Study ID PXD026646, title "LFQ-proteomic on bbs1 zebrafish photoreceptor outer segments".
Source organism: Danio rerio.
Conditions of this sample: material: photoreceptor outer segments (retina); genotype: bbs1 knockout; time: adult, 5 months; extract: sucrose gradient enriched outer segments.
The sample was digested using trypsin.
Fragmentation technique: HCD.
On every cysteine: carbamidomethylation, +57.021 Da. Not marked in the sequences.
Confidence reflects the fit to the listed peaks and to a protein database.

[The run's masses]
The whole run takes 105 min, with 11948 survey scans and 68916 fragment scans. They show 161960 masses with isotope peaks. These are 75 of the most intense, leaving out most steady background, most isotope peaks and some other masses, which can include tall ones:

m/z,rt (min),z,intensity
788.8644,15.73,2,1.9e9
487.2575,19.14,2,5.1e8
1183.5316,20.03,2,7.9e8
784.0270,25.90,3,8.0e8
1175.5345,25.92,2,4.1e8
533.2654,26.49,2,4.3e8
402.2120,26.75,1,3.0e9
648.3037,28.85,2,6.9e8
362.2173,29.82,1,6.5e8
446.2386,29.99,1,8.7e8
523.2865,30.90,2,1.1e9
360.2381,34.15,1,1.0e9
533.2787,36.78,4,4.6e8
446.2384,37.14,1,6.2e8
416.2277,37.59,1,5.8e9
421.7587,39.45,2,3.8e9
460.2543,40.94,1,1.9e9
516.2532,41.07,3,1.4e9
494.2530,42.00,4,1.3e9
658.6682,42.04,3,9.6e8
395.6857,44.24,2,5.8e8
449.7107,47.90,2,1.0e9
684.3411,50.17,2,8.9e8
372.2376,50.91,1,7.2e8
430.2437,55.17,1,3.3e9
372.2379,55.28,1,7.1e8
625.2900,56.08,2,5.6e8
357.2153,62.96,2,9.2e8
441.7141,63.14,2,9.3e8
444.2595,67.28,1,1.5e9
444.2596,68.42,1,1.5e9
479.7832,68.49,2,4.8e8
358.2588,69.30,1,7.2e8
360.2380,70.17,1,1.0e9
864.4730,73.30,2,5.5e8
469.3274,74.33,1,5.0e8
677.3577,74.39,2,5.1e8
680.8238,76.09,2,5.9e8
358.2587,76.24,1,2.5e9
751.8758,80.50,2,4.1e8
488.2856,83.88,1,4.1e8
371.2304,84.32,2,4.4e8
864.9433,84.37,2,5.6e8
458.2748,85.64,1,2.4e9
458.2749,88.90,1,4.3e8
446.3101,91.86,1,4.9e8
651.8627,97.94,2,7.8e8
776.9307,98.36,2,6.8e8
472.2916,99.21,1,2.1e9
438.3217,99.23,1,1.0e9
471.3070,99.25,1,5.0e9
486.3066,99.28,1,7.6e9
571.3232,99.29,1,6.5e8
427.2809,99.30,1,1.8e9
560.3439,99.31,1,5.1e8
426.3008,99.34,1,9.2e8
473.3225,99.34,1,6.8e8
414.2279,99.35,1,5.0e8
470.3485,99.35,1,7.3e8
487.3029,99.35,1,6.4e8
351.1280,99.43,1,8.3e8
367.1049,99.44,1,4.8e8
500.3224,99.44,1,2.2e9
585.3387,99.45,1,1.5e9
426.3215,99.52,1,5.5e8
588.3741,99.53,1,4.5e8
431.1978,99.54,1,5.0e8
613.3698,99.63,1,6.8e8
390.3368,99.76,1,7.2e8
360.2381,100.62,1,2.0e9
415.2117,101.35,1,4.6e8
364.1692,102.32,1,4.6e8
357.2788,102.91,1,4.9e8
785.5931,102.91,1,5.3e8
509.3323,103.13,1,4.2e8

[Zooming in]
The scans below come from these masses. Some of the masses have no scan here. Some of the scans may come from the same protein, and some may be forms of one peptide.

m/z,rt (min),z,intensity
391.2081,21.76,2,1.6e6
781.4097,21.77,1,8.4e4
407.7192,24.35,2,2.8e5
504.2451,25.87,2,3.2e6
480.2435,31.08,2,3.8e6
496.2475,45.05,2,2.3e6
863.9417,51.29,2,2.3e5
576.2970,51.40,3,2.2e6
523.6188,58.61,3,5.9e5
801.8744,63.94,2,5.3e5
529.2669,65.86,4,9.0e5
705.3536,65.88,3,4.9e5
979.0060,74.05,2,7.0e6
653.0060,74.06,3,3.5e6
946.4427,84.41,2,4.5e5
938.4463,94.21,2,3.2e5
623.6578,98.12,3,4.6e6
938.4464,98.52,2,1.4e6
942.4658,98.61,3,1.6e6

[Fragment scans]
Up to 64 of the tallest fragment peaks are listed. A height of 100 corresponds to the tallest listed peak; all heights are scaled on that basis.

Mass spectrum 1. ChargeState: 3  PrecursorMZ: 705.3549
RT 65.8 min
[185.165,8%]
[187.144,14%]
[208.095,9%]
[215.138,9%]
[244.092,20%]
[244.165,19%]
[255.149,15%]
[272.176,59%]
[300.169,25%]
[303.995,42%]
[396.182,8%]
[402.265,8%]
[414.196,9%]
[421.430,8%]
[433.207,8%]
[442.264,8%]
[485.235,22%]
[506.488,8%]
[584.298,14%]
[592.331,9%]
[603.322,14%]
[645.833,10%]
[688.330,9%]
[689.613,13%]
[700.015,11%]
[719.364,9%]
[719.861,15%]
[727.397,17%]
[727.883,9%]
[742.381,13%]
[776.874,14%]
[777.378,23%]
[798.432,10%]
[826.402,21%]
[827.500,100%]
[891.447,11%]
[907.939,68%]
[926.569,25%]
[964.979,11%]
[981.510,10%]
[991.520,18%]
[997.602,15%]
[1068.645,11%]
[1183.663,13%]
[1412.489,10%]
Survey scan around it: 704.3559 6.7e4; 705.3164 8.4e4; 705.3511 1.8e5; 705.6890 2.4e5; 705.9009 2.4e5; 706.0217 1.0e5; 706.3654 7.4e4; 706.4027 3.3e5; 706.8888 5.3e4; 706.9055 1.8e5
First choice: WLYVDFGGHRPAGSEPTPK
How sure: highly likely
Source protein: Calcium-binding mitochondrial carrier protein Aralar1 (slc25a12, Q6PFM3)
Labelled peaks: 244.165 [y2]; 272.176 [a2]; 300.169 [b2]; 442.264 [y4]; 645.833 [y13 2+]; 719.364 [y14 2+]; 719.861 [y14 2+ iso1]; 776.874 [y15 2+]; 777.378 [y15 2+ iso1]; 826.402 [y16 2+]; 907.939 [y17 2+]
Further peaks fit a co-eluting peptide: GAVDAAVPTNIIAAK, 2+, precursor 705.90. Ions: 414.196 [b5]; 485.235 [b6]; 584.298 [b7]; 997.602 [y10]; 1183.663 [y12]

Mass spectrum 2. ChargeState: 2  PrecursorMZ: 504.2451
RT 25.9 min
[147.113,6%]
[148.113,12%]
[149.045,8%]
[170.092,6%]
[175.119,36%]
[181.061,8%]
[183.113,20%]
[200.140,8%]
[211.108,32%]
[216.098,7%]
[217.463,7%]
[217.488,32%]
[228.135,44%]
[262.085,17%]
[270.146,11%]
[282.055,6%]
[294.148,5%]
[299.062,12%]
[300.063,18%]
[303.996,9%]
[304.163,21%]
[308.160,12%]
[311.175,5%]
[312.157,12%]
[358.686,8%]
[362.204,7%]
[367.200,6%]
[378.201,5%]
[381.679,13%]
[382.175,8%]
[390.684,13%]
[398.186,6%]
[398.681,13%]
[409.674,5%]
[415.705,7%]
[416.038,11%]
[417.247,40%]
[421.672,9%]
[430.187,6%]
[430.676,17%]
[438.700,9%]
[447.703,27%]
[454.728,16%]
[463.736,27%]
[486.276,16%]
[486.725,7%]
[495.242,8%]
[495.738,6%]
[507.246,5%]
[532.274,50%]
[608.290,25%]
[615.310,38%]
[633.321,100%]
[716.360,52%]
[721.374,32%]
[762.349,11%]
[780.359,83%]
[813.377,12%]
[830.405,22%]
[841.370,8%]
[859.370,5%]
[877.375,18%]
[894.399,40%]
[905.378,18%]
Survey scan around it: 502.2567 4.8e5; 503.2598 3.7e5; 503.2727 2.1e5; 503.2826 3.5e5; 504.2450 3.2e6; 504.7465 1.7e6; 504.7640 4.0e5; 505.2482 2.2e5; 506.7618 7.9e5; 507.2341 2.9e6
First choice: LNM[Oxidation]TDIER
How sure: almost certain
Source protein: Calcium-binding mitochondrial carrier protein Aralar1 (slc25a12, Q6PFM3)
Labelled peaks: 175.119 [y1]; 200.140 [a2]; 211.108 [b2-NH3]; 228.135 [b2]; 262.085 [int. NM[Oxidation]]; 304.163 [y2]; 308.160 [y5-H2O 2+]; 358.686 [y6-CH4SO 2+]; 381.679 [y6-H2O 2+]; 390.684 [y6 2+]; 415.705 [y7-CH4SO 2+]; 417.247 [y3]; 438.700 [y7-H2O 2+]; 447.703 [y7 2+]; 495.242 [precursor-H2O 2+]; 495.738 [precursor-NH3 2+]; 532.274 [y4]; 615.310 [y5-H2O]; 633.321 [y5]; 716.360 [y6-CH4SO]; 762.349 [y6-H2O]; 780.359 [y6]; 830.405 [y7-CH4SO]; 877.375 [y7-NH3]; 894.399 [y7]

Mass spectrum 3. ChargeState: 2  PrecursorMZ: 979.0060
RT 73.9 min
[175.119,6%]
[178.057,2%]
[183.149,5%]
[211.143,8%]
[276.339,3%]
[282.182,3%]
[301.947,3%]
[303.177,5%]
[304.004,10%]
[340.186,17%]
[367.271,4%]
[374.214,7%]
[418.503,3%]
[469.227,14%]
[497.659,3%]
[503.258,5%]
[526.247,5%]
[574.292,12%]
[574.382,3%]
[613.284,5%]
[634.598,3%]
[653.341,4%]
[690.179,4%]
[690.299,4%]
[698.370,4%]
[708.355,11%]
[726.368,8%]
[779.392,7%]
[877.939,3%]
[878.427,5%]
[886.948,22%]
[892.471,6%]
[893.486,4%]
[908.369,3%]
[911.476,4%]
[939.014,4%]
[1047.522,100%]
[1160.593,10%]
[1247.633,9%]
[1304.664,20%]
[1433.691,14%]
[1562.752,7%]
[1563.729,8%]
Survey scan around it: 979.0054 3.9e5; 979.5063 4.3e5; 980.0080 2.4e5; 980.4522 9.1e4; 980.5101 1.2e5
First choice: IAPLEEGSLPYNVAEAQR
How sure: almost certain
Source protein: Calcium-binding mitochondrial carrier protein Aralar1 (slc25a12, Q6PFM3)
Labelled peaks: 175.119 [y1]; 183.149 [int. PL-CO]; 211.143 [int. PL]; 282.182 [b3]; 303.177 [y2]; 340.186 [int. PLE]; 374.214 [y3]; 469.227 [int. PLEE]; 503.258 [y4]; 526.247 [int. PLEEG]; 574.292 [y5]; 613.284 [int. PLEEGS]; 653.341 [b6]; 708.355 [y13-H2O 2+]; 779.392 [b8-H2O]; 877.939 [y16-H2O 2+]; 878.427 [y16-NH3 2+]; 886.948 [y16 2+]; 892.471 [b9-H2O]; 1047.522 [y9]; 1160.593 [y10]; 1247.633 [y11]; 1304.664 [y12]; 1433.691 [y13]; 1562.752 [y14]

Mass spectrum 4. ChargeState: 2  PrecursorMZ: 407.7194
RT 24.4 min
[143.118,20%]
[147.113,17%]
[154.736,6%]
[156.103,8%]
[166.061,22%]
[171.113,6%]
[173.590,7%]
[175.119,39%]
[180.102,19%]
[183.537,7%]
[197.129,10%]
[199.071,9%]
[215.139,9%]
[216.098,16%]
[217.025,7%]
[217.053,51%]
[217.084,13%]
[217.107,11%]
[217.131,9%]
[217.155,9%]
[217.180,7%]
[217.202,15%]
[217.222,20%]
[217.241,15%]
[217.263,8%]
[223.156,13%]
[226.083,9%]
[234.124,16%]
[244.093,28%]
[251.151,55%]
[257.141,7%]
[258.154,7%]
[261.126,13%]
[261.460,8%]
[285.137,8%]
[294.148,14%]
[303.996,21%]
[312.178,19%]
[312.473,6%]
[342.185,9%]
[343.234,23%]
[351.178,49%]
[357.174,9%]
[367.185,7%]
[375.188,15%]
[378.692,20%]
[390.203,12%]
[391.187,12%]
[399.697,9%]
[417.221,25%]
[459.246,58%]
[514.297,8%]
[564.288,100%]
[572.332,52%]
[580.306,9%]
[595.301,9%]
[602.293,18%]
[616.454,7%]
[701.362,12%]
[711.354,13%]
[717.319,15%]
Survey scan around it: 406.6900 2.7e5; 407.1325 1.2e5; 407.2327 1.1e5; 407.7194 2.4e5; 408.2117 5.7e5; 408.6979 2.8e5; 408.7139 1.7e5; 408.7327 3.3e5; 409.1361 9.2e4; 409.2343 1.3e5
First choice: LHFGNAR
How sure: more likely than not
Source protein: Calcium-binding mitochondrial carrier protein Aralar1 (slc25a12, Q6PFM3), if the peptide is right
Labelled peaks: 175.119 [y1]; 223.156 [a2]; 251.151 [b2]; 351.178 [y6 2+]; 417.221 [y4]; 564.288 [y5]

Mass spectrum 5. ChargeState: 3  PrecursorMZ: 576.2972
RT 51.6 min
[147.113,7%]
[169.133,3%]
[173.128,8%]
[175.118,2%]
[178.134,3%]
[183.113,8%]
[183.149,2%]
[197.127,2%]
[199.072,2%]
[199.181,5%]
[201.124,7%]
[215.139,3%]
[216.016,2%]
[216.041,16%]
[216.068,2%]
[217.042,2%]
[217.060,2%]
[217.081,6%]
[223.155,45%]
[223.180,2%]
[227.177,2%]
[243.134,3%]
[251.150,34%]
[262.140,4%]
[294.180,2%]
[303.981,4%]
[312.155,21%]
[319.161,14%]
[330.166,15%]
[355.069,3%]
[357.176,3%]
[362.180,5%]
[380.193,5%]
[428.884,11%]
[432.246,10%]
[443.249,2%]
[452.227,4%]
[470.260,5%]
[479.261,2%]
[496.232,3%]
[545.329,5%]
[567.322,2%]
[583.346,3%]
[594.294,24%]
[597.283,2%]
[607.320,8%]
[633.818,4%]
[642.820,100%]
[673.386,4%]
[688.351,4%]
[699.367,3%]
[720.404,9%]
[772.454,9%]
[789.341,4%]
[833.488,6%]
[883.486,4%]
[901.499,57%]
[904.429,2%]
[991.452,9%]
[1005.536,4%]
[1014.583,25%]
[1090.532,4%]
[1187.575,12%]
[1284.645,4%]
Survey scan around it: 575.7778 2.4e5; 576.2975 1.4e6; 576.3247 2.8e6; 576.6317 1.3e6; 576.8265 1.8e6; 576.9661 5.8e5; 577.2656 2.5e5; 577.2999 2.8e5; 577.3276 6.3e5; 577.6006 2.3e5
First choice: ISELPPVSSEHVGGYR
How sure: almost certain
Source protein: Calcium-binding mitochondrial carrier protein Aralar1 (slc25a12, Q6PFM3)
Labelled peaks: 173.128 [a2]; 175.118 [y1]; 183.113 [b2-H2O]; 201.124 [b2]; 294.180 [int. PPV]; 312.155 [b3-H2O]; 330.166 [b3]; 443.249 [b4]; 452.227 [y4]; 496.232 [y9 2+]; 594.294 [y11 2+]; 597.283 [int. PPVSSE]; 633.818 [y12-H2O 2+]; 642.820 [y12 2+]; 688.351 [y6]; 699.367 [y13 2+]; 904.429 [y8]; 991.452 [y9]; 1090.532 [y10]; 1187.575 [y11]; 1284.645 [y12]
Further peaks fit a co-eluting peptide: HIEVQILGDK, 2+, precursor 576.32. Ions: 147.113 [y1]; 251.150 [b2]; 262.140 [y2]; 319.161 [y3]; 380.193 [b3]; 432.246 [y4]; 479.261 [b4]; 545.329 [y5]; 607.320 [b5]; 673.386 [y6]; 720.404 [b6]; 772.454 [y7]; 833.488 [b7]; 901.499 [y8]; 1005.536 [b9]; 1014.583 [y9]

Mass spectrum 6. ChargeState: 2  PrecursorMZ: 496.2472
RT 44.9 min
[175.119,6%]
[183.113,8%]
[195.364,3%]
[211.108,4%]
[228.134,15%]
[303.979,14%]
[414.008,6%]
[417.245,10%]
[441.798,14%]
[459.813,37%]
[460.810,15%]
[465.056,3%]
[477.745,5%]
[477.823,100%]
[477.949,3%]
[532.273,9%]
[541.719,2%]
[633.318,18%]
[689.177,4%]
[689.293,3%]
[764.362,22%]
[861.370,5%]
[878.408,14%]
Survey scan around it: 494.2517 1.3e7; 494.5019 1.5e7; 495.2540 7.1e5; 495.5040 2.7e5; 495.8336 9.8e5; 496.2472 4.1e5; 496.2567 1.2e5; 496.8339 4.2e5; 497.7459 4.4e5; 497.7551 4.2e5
Against scan 2, this peptide measures about 16.00 Da lighter. The peaks in common include that scan's b2, y1, y3, y4 and y5. Shifted by that mass: that scan's y6 to 764.362, y7 to 878.408.
First choice: LNMTDIER
How sure: almost certain
Source protein: Calcium-binding mitochondrial carrier protein Aralar1 (slc25a12, Q6PFM3)
Labelled peaks: 175.119 [y1]; 211.108 [b2-NH3]; 228.134 [b2]; 417.245 [y3]; 532.273 [y4]; 633.318 [y5]; 764.362 [y6]; 861.370 [y7-NH3]; 878.408 [y7]

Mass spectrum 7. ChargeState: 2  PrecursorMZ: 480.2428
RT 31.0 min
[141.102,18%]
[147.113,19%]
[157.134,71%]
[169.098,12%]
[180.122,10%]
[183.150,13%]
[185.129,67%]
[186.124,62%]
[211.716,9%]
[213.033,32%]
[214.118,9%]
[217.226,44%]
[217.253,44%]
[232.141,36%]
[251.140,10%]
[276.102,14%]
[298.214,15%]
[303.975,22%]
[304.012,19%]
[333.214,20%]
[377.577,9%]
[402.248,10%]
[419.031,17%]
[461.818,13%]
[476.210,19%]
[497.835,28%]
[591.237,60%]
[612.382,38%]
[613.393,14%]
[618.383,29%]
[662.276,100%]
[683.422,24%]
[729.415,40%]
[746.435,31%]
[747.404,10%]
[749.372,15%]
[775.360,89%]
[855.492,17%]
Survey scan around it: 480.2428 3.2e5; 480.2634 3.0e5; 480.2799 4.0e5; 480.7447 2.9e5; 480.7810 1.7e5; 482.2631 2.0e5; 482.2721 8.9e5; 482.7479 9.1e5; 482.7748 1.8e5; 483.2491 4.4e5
First choice: ALLADEDGR
How sure: almost certain
Source protein: Calcium-binding mitochondrial carrier protein Aralar1 (slc25a12, Q6PFM3)
Labelled peaks: 157.134 [a2]; 185.129 [b2]; 232.141 [y2]; 298.214 [b3]; 476.210 [y4]; 591.237 [y5]; 662.276 [y6]; 775.360 [y7]

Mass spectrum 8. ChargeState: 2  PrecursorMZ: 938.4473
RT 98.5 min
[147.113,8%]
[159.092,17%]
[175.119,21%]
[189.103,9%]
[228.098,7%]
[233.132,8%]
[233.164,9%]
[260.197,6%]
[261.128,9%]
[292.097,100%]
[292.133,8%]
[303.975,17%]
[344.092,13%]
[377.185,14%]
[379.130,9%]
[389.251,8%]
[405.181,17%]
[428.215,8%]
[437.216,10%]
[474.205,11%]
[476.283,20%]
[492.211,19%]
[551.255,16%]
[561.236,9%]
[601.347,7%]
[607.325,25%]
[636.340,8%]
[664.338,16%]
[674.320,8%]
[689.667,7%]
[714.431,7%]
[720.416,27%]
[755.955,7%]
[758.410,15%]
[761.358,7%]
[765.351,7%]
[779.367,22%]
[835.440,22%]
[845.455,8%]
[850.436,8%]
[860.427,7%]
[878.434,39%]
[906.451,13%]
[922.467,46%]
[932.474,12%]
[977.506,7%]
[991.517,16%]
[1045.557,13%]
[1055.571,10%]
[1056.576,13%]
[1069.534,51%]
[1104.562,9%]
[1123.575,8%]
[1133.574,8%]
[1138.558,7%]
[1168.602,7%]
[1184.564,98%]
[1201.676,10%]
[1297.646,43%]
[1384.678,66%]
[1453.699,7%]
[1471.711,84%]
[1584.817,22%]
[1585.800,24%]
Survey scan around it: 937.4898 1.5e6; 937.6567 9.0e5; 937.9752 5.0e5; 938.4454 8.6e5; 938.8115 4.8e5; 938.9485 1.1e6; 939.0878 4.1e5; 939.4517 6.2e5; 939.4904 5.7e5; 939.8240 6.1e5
First choice: SGM[Oxidation]ISSLDFSDIMSTIR
How sure: almost certain
Source protein: Calcium-binding mitochondrial carrier protein Aralar1 (slc25a12, Q6PFM3)
Labelled peaks: 175.119 [y1]; 228.098 [b3-CH4SO]; 233.132 [int. M[Oxidation]I-CO]; 261.128 [int. M[Oxidation]I]; 292.097 [b3]; 377.185 [a4]; 389.251 [y3]; 405.181 [b4]; 428.215 [b5-CH4SO]; 474.205 [b5-H2O]; 476.283 [y4]; 492.211 [b5]; 561.236 [b6-H2O]; 607.325 [y5]; 674.320 [b7-H2O]; 835.440 [y7]; 906.451 [precursor-CH4SO 2+]; 922.467 [y8]; 1069.534 [y9]; 1184.564 [y10]; 1297.646 [y11]; 1384.678 [y12]; 1453.699 [y13-H2O]; 1471.711 [y13]

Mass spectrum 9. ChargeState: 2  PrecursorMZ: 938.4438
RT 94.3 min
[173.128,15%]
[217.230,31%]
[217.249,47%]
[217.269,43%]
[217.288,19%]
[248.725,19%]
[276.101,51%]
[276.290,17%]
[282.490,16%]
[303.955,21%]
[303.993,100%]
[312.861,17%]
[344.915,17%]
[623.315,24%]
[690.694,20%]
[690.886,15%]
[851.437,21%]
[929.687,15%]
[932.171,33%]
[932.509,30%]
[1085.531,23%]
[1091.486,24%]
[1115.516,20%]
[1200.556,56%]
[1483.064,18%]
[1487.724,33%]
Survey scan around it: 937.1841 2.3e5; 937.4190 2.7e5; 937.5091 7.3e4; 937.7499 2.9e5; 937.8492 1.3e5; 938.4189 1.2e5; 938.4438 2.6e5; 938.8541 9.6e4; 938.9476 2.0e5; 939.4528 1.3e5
First choice: SGMISSLDFSDIM[Oxidation]STIR
How sure: highly likely
Source protein: Calcium-binding mitochondrial carrier protein Aralar1 (slc25a12, Q6PFM3)
Labelled peaks: 276.101 [b3]; 623.315 [y5]; 851.437 [y7]; 1085.531 [y9]; 1200.556 [y10]; 1487.724 [y13]

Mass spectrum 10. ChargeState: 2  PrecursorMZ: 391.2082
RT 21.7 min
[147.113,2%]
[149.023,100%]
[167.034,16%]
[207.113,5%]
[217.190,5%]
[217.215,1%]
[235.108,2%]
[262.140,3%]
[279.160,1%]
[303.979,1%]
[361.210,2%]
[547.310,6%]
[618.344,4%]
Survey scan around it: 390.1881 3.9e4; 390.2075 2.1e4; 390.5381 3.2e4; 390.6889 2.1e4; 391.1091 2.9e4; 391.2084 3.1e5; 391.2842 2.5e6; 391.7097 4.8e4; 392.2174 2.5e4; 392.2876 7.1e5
First choice: YASVVDK
How sure: almost certain
Source protein: Calcium-binding mitochondrial carrier protein Aralar1 (slc25a12, Q6PFM3)
Labelled peaks: 147.113 [y1]; 207.113 [a2]; 235.108 [b2]; 262.140 [y2]; 361.210 [y3]; 547.310 [y5]; 618.344 [y6]

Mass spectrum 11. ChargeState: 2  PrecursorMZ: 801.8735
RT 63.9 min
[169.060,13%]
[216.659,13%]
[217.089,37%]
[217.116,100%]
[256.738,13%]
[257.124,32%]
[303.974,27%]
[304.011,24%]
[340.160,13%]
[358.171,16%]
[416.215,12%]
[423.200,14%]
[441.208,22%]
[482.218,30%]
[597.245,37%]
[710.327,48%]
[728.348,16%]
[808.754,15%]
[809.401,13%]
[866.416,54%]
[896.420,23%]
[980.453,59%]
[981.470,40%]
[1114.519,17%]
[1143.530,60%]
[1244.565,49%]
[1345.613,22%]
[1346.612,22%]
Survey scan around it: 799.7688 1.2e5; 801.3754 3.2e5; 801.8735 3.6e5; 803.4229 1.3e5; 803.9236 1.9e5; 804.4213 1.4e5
First choice: AGQTTYNGVIDCFR selected as M+1
How sure: almost certain
Source protein: Calcium-binding mitochondrial carrier protein Aralar1 (slc25a12, Q6PFM3)
Labelled peaks: 257.124 [b3]; 340.160 [b4-H2O]; 358.171 [b4]; 441.208 [b5-H2O]; 482.218 [y3]; 597.245 [y4]; 710.327 [y5]; 728.348 [y12-H2O 2+]; 809.401 [y6]; 866.416 [y7]; 980.453 [y8]; 1143.530 [y9]; 1244.565 [y10]; 1345.613 [y11]; 1346.612 [y11 iso1]

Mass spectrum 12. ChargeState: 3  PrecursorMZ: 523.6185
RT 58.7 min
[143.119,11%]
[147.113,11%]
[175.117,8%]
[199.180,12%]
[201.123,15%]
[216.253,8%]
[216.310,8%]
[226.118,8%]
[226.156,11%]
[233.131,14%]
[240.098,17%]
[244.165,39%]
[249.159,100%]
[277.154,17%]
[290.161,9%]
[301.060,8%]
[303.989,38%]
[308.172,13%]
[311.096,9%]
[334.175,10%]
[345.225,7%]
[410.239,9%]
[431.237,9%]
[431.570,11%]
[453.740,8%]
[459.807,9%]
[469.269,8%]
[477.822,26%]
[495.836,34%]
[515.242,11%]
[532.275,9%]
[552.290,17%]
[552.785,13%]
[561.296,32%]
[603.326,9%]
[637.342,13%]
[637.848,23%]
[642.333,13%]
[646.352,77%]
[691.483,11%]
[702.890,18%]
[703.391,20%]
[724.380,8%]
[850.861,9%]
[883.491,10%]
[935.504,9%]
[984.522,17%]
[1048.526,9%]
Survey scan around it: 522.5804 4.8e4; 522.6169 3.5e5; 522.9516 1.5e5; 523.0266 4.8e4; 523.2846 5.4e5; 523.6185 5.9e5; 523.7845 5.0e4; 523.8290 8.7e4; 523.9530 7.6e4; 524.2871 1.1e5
First choice: YLGLHTQLHFNPK selected as M+1
How sure: almost certain
Source protein: Calcium-binding mitochondrial carrier protein Aralar1 (slc25a12, Q6PFM3)
Labelled peaks: 147.113 [y1]; 226.156 [y2-H2O]; 244.165 [y2]; 249.159 [a2]; 277.154 [b2]; 308.172 [int. GLH]; 334.175 [b3]; 431.237 [y11 3+]; 431.570 [y11 3+ iso1]; 552.290 [y9-H2O 2+]; 552.785 [y9-NH3 2+]; 561.296 [y9 2+]; 637.342 [y11-H2O 2+]; 637.848 [y11-H2O 2+ iso1]; 642.333 [y5]; 646.352 [y11 2+]; 702.890 [y12 2+]; 703.391 [y12 2+ iso1]; 883.491 [y7]; 984.522 [y8]

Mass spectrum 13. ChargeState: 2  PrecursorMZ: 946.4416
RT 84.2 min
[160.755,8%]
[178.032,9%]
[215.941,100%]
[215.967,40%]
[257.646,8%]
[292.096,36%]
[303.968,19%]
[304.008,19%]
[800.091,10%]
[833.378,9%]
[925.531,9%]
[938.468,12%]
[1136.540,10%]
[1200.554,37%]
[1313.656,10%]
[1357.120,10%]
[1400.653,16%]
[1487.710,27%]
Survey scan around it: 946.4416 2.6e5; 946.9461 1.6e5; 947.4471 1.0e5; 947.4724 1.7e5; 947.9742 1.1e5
Relative to scan 8, the neutral mass is about 15.99 Da heavier. The peaks in common include that scan's b3. Shifted by that mass: scan 8's y8 to 938.468, y10 to 1200.554, y11 to 1313.656, y12 to 1400.653, y13 to 1487.710.
First choice: SGM[Oxidation]ISSLDFSDIM[Oxidation]STIR
How sure: highly likely
Source protein: Calcium-binding mitochondrial carrier protein Aralar1 (slc25a12, Q6PFM3)
Labelled peaks: 292.096 [b3]; 938.468 [y8]; 1200.554 [y10]; 1313.656 [y11]; 1400.653 [y12]; 1487.710 [y13]

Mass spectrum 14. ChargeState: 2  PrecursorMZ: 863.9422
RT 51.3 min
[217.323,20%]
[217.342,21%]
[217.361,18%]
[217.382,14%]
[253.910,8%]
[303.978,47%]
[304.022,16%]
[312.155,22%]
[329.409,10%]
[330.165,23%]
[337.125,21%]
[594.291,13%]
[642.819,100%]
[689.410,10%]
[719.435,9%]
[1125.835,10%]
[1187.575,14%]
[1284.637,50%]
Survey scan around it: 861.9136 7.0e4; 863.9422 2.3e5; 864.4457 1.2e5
The same neutral mass as scan 5, at another charge and at about the same time. Recurring here: scan 5's b3, y11, y11 2+, y12 and y12 2+.
First choice: ISELPPVSSEHVGGYR
How sure: about even
Source protein: Calcium-binding mitochondrial carrier protein Aralar1 (slc25a12, Q6PFM3), if the peptide is right
Labelled peaks: 312.155 [b3-H2O]; 330.165 [b3]; 594.291 [y11 2+]; 642.819 [y12 2+]; 1187.575 [y11]; 1284.637 [y12]

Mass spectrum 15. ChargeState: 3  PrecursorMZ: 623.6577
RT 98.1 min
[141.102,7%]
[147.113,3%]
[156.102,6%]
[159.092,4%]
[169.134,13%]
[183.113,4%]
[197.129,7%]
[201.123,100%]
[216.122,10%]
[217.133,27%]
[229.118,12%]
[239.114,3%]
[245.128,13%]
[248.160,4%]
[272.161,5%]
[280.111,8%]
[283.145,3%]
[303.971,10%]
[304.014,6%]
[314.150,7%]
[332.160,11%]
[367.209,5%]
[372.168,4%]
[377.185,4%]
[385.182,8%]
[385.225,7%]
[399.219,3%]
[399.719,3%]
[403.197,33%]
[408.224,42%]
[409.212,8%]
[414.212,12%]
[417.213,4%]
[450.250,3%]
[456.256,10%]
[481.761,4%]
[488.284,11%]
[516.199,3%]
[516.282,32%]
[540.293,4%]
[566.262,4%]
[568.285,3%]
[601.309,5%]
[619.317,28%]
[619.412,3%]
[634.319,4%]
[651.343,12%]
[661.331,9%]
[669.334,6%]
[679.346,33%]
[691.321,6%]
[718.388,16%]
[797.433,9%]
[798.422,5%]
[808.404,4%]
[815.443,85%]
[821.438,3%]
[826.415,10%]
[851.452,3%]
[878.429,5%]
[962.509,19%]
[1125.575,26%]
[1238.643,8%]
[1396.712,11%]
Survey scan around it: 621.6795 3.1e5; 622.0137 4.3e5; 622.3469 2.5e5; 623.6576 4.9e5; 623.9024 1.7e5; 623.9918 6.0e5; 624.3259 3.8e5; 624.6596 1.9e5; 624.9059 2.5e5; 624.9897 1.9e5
First choice: DIPFSAIYFPVYAHTK
How sure: almost certain
Source protein: Calcium-binding mitochondrial carrier protein Aralar1 (slc25a12, Q6PFM3)
Labelled peaks: 147.113 [y1]; 169.134 [int. PV-CO]; 197.129 [int. PV]; 201.123 [a2]; 217.133 [int. PF-CO]; 229.118 [b2]; 239.114 [int. HT]; 245.128 [int. PF]; 248.160 [y2]; 272.161 [int. SAI]; 314.150 [int. PFS-H2O]; 332.160 [int. PFS]; 367.209 [y3-H2O]; 372.168 [int. YAH]; 385.225 [y3]; 399.219 [y7-H2O 2+]; 403.197 [int. PFSA]; 408.224 [y7 2+]; 456.256 [y4]; 481.761 [y8 2+]; 516.282 [int. PFSAI]; 568.285 [int. PVYAH]; 601.309 [y5-H2O]; 619.317 [y5]; 669.334 [int. PVYAHT]; 679.346 [int. PFSAIY]; 718.388 [y6]; 797.433 [y7-H2O]; 798.422 [y7-NH3]; 815.443 [y7]; 962.509 [y8]; 1125.575 [y9]; 1238.643 [y10]; 1396.712 [y12]

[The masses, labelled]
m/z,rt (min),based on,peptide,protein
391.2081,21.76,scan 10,YASVVDK,slc25a12
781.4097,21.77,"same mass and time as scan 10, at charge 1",YASVVDK,slc25a12
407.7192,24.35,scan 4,LHFGNAR (uncertain),"slc25a12, if the peptide is right"
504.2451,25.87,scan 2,LNM[Oxidation]TDIER,slc25a12
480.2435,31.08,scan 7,ALLADEDGR,slc25a12
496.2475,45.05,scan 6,LNMTDIER,slc25a12
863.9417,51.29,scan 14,ISELPPVSSEHVGGYR (uncertain),"slc25a12, if the peptide is right"
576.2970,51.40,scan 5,ISELPPVSSEHVGGYR,slc25a12
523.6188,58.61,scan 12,YLGLHTQLHFNPK selected as M+1,slc25a12
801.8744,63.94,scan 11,AGQTTYNGVIDCFR selected as M+1,slc25a12
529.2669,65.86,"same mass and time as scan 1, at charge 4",WLYVDFGGHRPAGSEPTPK,slc25a12
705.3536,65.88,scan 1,WLYVDFGGHRPAGSEPTPK,slc25a12
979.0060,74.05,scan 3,IAPLEEGSLPYNVAEAQR,slc25a12
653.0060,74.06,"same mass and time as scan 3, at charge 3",IAPLEEGSLPYNVAEAQR,slc25a12
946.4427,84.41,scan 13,SGM[Oxidation]ISSLDFSDIM[Oxidation]STIR,slc25a12
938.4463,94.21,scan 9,SGMISSLDFSDIM[Oxidation]STIR,slc25a12
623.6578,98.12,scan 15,DIPFSAIYFPVYAHTK,slc25a12
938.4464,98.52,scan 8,SGM[Oxidation]ISSLDFSDIMSTIR,slc25a12
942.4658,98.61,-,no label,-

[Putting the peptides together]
- Scans 1, 2, 3, 5, 6, 7, 8, 9, 10, 11, 12, 13 and 15: 10 peptides of Calcium-binding mitochondrial carrier protein Aralar1 (slc25a12, Q6PFM3). These scans cover residues 23-29, 44-56, 175-191, 285-310, 493-517, 554-567, 606-624 and 627-642 of its 682 residues. Scans 4 and 14 may belong here too.